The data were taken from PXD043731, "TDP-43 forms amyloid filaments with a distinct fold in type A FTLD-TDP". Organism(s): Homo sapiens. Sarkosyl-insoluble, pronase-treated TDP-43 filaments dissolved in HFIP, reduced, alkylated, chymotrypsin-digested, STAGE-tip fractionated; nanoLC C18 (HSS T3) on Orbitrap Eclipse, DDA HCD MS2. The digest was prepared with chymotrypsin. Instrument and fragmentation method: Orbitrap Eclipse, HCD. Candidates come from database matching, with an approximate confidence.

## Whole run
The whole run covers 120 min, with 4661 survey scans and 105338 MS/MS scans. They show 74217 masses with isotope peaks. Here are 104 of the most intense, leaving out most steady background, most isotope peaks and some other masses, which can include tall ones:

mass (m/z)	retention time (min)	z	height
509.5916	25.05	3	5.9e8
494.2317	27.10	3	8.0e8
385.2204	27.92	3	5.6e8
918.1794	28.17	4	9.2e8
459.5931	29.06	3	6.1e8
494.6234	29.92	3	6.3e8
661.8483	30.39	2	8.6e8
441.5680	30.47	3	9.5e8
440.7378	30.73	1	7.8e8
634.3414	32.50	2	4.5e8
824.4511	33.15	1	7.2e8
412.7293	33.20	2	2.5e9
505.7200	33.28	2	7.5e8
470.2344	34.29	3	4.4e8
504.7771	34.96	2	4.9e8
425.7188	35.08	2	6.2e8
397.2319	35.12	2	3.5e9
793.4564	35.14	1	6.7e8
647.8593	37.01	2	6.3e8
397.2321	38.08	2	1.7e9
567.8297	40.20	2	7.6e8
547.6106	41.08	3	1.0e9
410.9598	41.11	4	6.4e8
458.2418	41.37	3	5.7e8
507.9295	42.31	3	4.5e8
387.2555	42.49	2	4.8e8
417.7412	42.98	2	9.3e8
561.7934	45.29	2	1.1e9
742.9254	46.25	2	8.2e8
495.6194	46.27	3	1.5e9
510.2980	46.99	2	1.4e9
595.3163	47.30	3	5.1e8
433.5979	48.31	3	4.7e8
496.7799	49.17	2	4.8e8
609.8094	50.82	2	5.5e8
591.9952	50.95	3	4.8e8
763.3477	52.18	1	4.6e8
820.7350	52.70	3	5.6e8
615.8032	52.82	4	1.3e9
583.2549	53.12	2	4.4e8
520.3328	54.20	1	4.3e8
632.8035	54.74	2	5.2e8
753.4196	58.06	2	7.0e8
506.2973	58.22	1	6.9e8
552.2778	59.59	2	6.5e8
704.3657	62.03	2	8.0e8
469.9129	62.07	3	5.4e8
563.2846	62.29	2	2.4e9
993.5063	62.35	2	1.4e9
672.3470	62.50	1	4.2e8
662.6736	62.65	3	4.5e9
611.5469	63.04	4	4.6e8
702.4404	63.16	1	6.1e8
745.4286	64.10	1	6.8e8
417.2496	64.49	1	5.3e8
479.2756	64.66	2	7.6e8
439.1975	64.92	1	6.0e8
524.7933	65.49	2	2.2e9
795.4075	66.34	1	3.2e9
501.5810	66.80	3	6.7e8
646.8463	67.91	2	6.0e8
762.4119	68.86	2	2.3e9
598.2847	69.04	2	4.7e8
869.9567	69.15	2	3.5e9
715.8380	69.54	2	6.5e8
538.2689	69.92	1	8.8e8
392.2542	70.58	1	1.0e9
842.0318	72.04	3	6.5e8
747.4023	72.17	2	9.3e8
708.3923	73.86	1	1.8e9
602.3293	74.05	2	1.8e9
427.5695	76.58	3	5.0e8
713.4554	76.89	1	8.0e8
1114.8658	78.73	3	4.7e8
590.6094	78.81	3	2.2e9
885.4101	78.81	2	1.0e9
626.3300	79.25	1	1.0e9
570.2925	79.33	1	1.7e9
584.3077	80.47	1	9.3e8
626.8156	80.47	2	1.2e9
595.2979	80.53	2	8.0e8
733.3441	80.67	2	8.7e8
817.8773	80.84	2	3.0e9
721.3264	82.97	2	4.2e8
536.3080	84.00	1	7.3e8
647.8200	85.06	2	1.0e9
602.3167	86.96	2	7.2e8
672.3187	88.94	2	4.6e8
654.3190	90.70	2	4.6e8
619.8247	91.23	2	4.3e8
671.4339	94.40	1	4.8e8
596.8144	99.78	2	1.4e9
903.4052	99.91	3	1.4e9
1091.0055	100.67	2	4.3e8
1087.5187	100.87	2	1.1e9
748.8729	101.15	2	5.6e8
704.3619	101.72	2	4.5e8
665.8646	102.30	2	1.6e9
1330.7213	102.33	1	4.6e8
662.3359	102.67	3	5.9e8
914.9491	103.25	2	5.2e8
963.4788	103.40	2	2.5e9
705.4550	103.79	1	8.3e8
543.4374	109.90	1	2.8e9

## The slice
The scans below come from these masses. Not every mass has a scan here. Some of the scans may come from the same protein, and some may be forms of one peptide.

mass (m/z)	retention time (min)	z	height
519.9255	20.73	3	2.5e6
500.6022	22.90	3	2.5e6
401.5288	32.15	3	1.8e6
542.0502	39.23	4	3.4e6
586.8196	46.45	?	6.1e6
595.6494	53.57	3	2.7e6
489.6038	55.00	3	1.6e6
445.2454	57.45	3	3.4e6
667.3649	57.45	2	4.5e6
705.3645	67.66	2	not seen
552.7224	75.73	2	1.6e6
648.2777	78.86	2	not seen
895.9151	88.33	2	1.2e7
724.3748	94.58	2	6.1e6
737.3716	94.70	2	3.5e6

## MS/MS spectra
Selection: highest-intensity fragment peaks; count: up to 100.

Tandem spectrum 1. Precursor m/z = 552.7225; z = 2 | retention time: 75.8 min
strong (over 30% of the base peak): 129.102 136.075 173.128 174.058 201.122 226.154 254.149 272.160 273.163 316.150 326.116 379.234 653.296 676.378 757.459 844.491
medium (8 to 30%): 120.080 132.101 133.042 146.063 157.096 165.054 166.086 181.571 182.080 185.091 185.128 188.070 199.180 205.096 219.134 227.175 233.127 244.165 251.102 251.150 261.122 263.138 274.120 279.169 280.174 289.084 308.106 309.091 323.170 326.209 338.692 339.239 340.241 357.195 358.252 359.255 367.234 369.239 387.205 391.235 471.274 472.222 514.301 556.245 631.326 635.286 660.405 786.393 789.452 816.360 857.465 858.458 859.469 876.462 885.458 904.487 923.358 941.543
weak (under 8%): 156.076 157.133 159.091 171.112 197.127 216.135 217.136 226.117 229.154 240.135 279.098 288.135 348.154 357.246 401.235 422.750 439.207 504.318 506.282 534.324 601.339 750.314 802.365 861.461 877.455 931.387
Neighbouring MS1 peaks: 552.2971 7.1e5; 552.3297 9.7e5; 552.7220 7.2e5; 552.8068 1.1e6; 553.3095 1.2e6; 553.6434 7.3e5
Candidate: [Acetyl]-MDYPKMDY
Probability: 99%
Other contenders: none close
From: Phosphatase and actin regulator 1 (PHACTR1, Q9C0D0)
Fragment assignments: imm(Y) 136.075, a1 146.063, b1 174.058, y1 182.080, y2-H2O 279.098, b2 289.084, y4 556.245, y5-H2O 635.286, y5 653.296, y6 816.360, b7 923.358, y7 931.387

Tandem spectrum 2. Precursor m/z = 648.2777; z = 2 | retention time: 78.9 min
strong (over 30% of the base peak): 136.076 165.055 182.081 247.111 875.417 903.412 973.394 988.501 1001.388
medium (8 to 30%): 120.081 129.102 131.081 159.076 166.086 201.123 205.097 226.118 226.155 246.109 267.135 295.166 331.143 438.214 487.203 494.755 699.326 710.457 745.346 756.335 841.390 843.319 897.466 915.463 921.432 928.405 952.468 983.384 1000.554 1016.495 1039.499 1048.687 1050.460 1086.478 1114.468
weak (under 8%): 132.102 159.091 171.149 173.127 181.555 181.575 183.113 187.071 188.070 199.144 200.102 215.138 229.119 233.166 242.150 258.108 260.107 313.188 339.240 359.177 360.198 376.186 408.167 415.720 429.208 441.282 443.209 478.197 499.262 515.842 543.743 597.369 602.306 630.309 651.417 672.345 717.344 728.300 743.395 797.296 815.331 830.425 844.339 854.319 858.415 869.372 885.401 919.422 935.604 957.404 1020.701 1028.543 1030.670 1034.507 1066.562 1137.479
Candidate: none found

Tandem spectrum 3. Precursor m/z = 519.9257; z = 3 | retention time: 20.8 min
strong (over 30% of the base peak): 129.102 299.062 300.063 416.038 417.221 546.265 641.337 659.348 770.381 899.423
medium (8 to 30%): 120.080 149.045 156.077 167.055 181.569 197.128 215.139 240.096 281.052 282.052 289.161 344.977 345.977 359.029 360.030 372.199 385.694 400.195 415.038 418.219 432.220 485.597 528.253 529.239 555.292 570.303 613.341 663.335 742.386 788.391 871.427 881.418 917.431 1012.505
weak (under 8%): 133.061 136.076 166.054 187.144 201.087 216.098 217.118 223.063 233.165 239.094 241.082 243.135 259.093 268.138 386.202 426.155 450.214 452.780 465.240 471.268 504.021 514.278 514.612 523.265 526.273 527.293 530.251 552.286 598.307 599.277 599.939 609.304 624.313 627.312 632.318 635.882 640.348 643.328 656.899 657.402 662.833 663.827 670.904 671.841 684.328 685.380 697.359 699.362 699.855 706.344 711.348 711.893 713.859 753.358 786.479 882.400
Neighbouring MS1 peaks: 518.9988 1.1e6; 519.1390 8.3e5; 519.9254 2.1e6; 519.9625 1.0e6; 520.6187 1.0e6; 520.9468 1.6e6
Candidate: SQRPTAEELEQRN
Probability: 99%
Other contenders: none close
From: Phosphatase and actin regulator 1 (PHACTR1, Q9C0D0)
Fragment assignments: y1 133.061, internal AE 201.087, internal EL-CO 215.139, b2 216.098, internal EE-H2O 241.082, internal EL 243.135, internal EE 259.093, y2 289.161, b3 372.199, b7²⁺ 385.694, y3-NH3 400.195, y3 417.221, b8²⁺ 450.214, internal LEQR 527.293, y4-H2O 528.253, y4-NH3 529.239, y4 546.265, b5-H2O 552.286, b5 570.303, a6 613.341, b6-NH3 624.313, b6 641.337, y5 659.348, y11-H2O²⁺ 662.833, y11²⁺ 671.841, a7 742.386, b7-NH3 753.358, b7 770.381, y6 788.391, a8 871.427, b8-H2O 881.418, b8-NH3 882.400, b8 899.423, y7 917.431, b9 1012.505

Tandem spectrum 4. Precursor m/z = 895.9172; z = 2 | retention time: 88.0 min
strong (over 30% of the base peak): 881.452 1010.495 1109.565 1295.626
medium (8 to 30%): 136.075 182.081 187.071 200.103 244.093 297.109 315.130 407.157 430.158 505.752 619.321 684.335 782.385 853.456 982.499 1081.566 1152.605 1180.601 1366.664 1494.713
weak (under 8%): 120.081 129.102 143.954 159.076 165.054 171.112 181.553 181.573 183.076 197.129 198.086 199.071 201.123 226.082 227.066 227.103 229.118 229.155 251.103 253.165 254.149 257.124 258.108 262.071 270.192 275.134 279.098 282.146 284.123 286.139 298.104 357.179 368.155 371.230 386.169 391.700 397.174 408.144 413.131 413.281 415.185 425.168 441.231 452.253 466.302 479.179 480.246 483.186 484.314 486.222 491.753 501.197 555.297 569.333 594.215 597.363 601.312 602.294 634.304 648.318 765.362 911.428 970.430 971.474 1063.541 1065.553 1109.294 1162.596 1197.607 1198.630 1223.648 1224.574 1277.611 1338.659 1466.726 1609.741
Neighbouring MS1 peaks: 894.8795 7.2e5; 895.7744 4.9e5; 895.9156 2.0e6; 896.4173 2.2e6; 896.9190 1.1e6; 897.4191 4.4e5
Candidate: IRFSDYVEVADAQDY
Probability: 99%
Other contenders: none close
From: Phosphatase and actin regulator 1 (PHACTR1, Q9C0D0)
Fragment assignments: imm(F) 120.081, imm(Y) 136.075, internal AD-CO 159.076, internal VA 171.112, y1 182.081, internal AD 187.071, internal AQ 200.103, internal VE-CO 201.123, internal VE 229.118, internal QD 244.093, b2-NH3 253.165, internal ADA 258.108, b2 270.192, y2-H2O 279.098, internal VAD 286.139, y2 297.109, internal DAQ 315.130, internal VADA 357.179, internal ADAQ 386.169, y3-H2O 407.157, y3-NH3 408.144, internal EVAD 415.185, y3 425.168, internal DAQD 430.158, b7²⁺ 441.231, y4-NH3 479.179, b8²⁺ 505.752, b5-H2O 601.312, b5-NH3 602.294, b5 619.321, b11²⁺ 648.318, b6-NH3 765.362, b6 782.385, a7 853.456, b7 881.452, a8 982.499, b8 1010.495, a9 1081.566, b9 1109.565, a10 1152.605, b10-H2O 1162.596, b10 1180.601, b11-H2O 1277.611, b11 1295.626, b12 1366.664, a13 1466.726, b13 1494.713, b14 1609.741

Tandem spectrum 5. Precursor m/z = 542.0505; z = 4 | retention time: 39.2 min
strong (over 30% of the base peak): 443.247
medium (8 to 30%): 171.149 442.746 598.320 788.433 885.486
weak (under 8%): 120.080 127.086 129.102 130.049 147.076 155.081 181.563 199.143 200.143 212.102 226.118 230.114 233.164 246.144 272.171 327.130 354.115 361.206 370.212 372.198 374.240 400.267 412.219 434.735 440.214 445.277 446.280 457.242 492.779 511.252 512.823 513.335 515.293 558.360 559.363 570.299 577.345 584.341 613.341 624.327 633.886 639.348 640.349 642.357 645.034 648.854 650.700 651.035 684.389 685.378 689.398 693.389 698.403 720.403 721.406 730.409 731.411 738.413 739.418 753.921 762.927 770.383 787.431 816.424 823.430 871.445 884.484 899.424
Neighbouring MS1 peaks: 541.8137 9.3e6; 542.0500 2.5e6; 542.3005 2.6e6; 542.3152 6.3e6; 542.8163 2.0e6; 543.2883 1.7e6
Relative to scan 3, this peptide measures about 607.42 Da heavier. Shared peaks include scan 3's b3, b5, b7 and b8.
Candidate: SQRPTAEELEQRNILKPR
Probability: 90%
Other contenders: none close
From: Phosphatase and actin regulator 1 (PHACTR1, Q9C0D0)
Fragment assignments: y2 272.171, b3 372.198, y3 400.267, y8²⁺ 512.823, b5 570.299, y9²⁺ 577.345, y10²⁺ 633.886, y16³⁺ 650.700, y16³⁺ 13C 651.035, y11-H2O²⁺ 689.398, y17³⁺ 693.389, y11²⁺ 698.403, y12-H2O²⁺ 753.921, y12²⁺ 762.927, b7 770.383, b8 899.424

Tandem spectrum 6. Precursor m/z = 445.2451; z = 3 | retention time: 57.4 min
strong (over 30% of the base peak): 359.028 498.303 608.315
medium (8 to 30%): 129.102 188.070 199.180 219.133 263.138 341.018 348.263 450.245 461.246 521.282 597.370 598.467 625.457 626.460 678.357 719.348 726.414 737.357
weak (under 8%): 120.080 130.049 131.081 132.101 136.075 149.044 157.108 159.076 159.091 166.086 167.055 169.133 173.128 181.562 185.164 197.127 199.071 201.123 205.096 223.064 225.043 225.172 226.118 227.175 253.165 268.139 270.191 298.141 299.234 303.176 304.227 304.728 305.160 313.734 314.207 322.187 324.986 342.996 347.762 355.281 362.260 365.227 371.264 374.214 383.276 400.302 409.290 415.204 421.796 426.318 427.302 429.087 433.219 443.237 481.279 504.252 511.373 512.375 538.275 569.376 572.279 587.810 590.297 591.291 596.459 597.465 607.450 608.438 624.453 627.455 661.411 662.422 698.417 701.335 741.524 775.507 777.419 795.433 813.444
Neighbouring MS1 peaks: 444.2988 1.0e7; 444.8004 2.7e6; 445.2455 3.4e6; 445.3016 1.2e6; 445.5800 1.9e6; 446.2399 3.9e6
Candidate: RLLDVESAQRF
Probability: 99%
Other contenders: none close
From: Phosphatase and actin regulator 1 (PHACTR1, Q9C0D0)
Fragment assignments: imm(F) 120.080, internal SA-CO 131.081, internal SA 159.076, y1 166.086, internal LL-CO 199.180, internal LL 227.175, b2-NH3 253.165, b2 270.191, y2-NH3 305.160, y2 322.187, a3 355.281, b3 383.276, y3-NH3 433.219, internal SAQR 443.237, y3 450.245, b4-NH3 481.279, b4 498.303, y4-NH3 504.252, y4 521.282, a5 569.376, y5-NH3 591.291, b5 597.370, y5 608.315, a6 698.417, y6-H2O 719.348, b6 726.414, y6 737.357, b7-H2O 795.433, b7 813.444

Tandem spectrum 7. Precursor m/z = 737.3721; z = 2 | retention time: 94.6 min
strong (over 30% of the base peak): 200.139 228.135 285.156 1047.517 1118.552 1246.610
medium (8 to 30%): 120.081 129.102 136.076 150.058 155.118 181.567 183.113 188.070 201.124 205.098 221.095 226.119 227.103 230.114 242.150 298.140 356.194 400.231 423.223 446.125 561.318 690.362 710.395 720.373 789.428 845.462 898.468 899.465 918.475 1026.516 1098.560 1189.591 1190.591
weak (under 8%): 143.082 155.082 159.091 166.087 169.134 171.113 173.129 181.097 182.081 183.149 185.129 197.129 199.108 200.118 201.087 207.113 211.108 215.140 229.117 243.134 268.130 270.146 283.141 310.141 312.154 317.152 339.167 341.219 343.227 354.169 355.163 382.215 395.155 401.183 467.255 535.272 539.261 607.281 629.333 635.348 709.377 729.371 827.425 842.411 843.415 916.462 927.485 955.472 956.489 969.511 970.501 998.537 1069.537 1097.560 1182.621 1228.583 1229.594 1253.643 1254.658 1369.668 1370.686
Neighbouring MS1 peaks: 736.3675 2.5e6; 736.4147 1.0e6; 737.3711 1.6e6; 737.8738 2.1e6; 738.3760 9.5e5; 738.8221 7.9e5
Candidate: NLGAAEEVERLAAM
Probability: 99%
Other contenders: none close
From: Phosphatase and actin regulator 1 (PHACTR1, Q9C0D0)
Fragment assignments: internal AA 143.082, y1 150.058, internal LG 171.113, internal LA 185.129, a2 200.139, internal AE 201.087, internal EV-CO 201.124, b2-NH3 211.108, y2 221.095, b2 228.135, internal EV 229.117, internal LGA 242.150, b3-NH3 268.130, b3 285.156, b4-NH3 339.167, b4 356.194, b10²⁺ 535.272, y5 561.318, y6 690.362, y7 789.428, y8 918.475, y9 1047.517, b10 1069.537, y10 1118.552, b11 1182.621, y11 1189.591, y11 13C 1190.591, y12-NH3 1229.594, y12 1246.610, b12 1253.643

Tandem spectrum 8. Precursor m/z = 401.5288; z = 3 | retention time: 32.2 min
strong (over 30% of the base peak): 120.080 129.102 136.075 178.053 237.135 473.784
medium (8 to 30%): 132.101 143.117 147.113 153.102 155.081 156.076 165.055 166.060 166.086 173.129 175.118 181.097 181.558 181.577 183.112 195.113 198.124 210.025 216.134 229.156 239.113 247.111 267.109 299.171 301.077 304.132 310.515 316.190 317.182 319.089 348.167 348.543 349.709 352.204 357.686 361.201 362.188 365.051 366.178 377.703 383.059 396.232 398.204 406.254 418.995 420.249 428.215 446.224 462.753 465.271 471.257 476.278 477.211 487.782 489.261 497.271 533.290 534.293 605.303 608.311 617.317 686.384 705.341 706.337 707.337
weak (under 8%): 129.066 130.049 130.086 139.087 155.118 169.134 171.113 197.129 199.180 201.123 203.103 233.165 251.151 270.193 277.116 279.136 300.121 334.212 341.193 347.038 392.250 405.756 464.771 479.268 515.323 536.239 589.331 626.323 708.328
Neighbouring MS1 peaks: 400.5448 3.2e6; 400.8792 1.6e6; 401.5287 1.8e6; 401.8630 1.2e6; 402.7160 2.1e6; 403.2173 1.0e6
Candidate: KSTEMEVHEL
Probability: 90%
Other contenders: none close
From: Phosphatase and actin regulator 1 (PHACTR1, Q9C0D0)
Fragment assignments: y1 132.101, b2-H2O 198.124, b2 216.134, b3-H2O 299.171, b3 317.182, y3 398.204, b4-H2O 428.215, b4 446.224, y4 497.271, b9²⁺ 536.239

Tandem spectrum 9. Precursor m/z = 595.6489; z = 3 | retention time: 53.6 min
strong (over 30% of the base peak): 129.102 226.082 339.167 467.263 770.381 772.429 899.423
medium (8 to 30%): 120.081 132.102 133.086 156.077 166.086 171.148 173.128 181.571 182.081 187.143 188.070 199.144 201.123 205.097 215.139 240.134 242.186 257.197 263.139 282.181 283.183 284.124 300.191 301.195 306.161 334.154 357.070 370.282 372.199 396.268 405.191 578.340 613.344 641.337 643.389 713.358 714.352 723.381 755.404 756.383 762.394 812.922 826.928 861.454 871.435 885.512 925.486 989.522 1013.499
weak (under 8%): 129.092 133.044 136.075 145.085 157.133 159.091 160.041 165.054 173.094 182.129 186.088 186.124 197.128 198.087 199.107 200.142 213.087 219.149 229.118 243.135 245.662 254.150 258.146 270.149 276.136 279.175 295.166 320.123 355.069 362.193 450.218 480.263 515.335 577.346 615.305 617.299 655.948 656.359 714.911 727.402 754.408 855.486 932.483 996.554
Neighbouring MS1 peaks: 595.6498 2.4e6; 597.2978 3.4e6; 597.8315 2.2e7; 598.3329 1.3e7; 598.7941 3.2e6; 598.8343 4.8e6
Candidate: SQRPTAEELEQRNIL selected as M+1
Probability: 99%
Other contenders: none close
From: Phosphatase and actin regulator 1 (PHACTR1, Q9C0D0)
Fragment assignments: y1 132.102, b2-H2O 198.087, b3 372.199, b8²⁺ 450.218, y4 515.335, a6 613.344, b6 641.337, y5 643.389, b12²⁺ 713.358, y6-NH3 755.404, b7 770.381, y6 772.429, b14²⁺ 826.928, y7 885.512, b8 899.423, y8-H2O 996.554

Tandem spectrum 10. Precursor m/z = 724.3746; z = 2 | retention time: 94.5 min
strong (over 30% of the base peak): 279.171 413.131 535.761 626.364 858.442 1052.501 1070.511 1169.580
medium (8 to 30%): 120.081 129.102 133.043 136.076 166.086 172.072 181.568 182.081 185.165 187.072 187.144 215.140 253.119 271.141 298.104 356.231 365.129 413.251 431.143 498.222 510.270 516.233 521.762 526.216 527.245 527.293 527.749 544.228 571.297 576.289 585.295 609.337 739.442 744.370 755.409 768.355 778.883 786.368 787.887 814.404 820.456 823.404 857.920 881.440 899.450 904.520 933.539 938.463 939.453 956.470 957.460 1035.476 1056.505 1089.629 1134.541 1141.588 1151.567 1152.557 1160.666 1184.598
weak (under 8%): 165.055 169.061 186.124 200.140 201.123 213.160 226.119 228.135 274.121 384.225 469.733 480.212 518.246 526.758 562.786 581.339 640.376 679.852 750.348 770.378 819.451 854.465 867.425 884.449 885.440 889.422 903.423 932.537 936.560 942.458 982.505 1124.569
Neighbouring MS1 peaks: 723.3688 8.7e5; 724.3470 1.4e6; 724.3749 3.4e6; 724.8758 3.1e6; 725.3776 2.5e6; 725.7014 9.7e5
Candidate: EGEDIKNLGNVIF
Probability: 99%
Other contenders: none close
From: Rho guanine nucleotide exchange factor 6 (ARHGEF6, Q15052)
Fragment assignments: imm(F) 120.081, y1 166.086, b2-H2O 169.061, internal GN 172.072, internal VI-CO 185.165, b2 187.072, internal NL-CO 200.140, internal VI 213.160, internal NL 228.135, internal GNV 271.141, y2 279.171, b3-H2O 298.104, internal IKN 356.231, internal LGNV 384.225, b4-H2O 413.131, internal KNLG 413.251, b4 431.143, b9-H2O²⁺ 469.733, a5 516.233, b5-H2O 526.216, b10-H2O²⁺ 526.758, b10-NH3²⁺ 527.245, b10-NH3²⁺ 13C 527.749, b10²⁺ 535.761, b5 544.228, b11-H2O²⁺ 576.289, b11²⁺ 585.295, b7-H2O 768.355, b7 786.368, b8-H2O 881.440, b8 899.450, y8 904.520, b9-H2O 938.463, b9-NH3 939.453, b9 956.470, b10-H2O 1052.501, b10 1070.511, a11 1141.588, b11-H2O 1151.567, b11-NH3 1152.557, b11 1169.580

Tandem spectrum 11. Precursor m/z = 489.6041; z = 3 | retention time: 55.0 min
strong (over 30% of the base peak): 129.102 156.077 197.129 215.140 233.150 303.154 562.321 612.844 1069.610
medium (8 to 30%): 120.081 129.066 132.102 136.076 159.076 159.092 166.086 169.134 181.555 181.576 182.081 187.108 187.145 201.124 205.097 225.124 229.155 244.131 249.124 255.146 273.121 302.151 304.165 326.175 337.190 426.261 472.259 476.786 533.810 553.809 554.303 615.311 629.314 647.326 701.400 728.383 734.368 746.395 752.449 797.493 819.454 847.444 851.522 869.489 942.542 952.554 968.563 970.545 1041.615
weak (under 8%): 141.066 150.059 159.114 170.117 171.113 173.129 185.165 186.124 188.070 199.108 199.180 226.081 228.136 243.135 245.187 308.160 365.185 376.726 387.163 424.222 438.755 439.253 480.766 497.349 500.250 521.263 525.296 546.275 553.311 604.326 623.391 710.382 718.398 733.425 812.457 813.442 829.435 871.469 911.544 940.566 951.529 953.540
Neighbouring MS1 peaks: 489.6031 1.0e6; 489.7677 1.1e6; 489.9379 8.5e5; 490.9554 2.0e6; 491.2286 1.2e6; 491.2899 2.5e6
Candidate: EITGNTVERIVVH
Probability: 99%
Other contenders: none close
From: Rho guanine nucleotide exchange factor 6 (ARHGEF6, Q15052)
Fragment assignments: y1 156.077, a2 215.140, b2-H2O 225.124, b2 243.135, y2 255.146, internal TGN 273.121, b3-H2O 326.175, y6²⁺ 376.726, y7²⁺ 426.261, y8²⁺ 476.786, y9-NH3²⁺ 525.296, y9²⁺ 533.810, y10-H2O²⁺ 553.311, y10-NH3²⁺ 553.809, y10²⁺ 562.321, y11-NH3²⁺ 604.326, y11²⁺ 612.844, y5 623.391, y6 752.449, y7 851.522, y8 952.554

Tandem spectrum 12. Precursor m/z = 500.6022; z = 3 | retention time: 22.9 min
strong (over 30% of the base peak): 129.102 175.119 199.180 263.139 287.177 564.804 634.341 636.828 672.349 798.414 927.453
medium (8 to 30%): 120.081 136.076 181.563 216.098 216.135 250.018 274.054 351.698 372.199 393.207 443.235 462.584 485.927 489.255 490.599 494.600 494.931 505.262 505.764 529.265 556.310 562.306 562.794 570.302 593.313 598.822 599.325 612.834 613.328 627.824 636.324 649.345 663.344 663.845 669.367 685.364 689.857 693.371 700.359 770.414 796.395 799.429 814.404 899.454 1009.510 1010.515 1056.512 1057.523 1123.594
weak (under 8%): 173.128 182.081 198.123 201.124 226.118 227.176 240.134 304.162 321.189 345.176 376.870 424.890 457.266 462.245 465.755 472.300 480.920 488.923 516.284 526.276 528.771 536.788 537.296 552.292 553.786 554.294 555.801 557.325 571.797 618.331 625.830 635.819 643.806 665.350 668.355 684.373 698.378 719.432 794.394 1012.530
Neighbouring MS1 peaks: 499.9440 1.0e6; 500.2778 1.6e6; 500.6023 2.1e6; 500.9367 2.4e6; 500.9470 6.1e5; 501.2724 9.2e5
Candidate: SQRPTVEELRER
Probability: 99%
Other contenders: none close
From: Phosphatase and actin regulator 1 (PHACTR1, Q9C0D0)
Fragment assignments: y1 175.119, b2 216.098, y4²⁺ 287.177, y2 304.162, y5²⁺ 351.698, b3 372.199, y9³⁺ 376.870, y3-NH3 443.235, y7²⁺ 465.755, precursor-H2O³⁺ 494.600, precursor-NH3³⁺ 494.931, b5-H2O 552.292, y9-H2O²⁺ 555.801, y9²⁺ 564.804, b5 570.302, b10²⁺ 598.822, b10²⁺ 13C 599.325, y10-NH3²⁺ 634.341, b11²⁺ 663.344, b11²⁺ 13C 663.845, b6 669.367, y5-H2O 684.373, y5-NH3 685.364, a7 770.414, b7 798.414, y6-NH3 814.404, a8 899.454, b8 927.453

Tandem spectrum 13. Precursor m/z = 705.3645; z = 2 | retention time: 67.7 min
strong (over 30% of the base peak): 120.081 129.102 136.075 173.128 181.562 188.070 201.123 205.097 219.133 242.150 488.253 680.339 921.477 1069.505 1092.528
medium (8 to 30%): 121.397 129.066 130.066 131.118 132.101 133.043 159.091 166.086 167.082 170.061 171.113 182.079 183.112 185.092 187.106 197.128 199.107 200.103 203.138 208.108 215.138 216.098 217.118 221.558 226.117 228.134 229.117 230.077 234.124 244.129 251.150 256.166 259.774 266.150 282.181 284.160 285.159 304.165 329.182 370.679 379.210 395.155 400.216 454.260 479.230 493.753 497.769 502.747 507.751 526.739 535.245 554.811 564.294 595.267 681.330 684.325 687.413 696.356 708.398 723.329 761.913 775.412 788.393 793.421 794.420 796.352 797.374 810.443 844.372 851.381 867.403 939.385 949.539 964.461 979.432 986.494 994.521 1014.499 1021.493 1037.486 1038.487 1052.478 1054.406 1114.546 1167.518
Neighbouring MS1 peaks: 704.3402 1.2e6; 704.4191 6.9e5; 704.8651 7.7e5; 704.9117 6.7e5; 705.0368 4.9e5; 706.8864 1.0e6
Candidate: SPC[Carbamidomethyl]HIQQIGAVSL
Probability: 90%
Other contenders: none close
From: CUGBP Elav-like family member 5 (CELF5, Q8N6W0)
Fragment assignments: y1 132.101, imm(C(cam)) 133.043, b2-H2O 167.082, b2 185.092, y2-H2O 201.123, y2 219.133, b5 595.267, y7 687.413, precursor-H2O²⁺ 696.356, b6 723.329, b7 851.381, b8 964.461, b9 1021.493, b10 1092.528

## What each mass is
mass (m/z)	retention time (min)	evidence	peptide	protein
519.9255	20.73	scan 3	SQRPTAEELEQRN	PHACTR1
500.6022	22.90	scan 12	SQRPTVEELRER	PHACTR1
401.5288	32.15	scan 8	KSTEMEVHEL	PHACTR1
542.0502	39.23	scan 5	SQRPTAEELEQRNILKPR	PHACTR1
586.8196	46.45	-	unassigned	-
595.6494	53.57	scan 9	SQRPTAEELEQRNIL selected as M+1	PHACTR1
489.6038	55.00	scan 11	EITGNTVERIVVH	ARHGEF6
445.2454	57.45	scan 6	RLLDVESAQRF	PHACTR1
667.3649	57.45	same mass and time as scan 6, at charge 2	RLLDVESAQRF	PHACTR1
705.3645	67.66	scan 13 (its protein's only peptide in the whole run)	SPC[Carbamidomethyl]HIQQIGAVSL	CELF5 (rests on one peptide)
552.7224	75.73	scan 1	[Acetyl]-MDYPKMDY	PHACTR1
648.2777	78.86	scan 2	unassigned	-
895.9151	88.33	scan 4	IRFSDYVEVADAQDY	PHACTR1
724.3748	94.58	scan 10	EGEDIKNLGNVIF	ARHGEF6
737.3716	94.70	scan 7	NLGAAEEVERLAAM	PHACTR1

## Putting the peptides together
- Scans 1, 3, 4, 5, 6, 7, 8, 9 and 12: 9 peptides of Phosphatase and actin regulator 1 (PHACTR1, Q9C0D0). These scans cover residues 1-8, 17-27, 80-93, 467-484, 505-516, 520-534 and 561-570 of its 580 residues.
- Scans 10 and 11: 2 peptides of Rho guanine nucleotide exchange factor 6 (ARHGEF6, Q15052). These scans cover residues 440-452 and 517-529 of its 776 residues.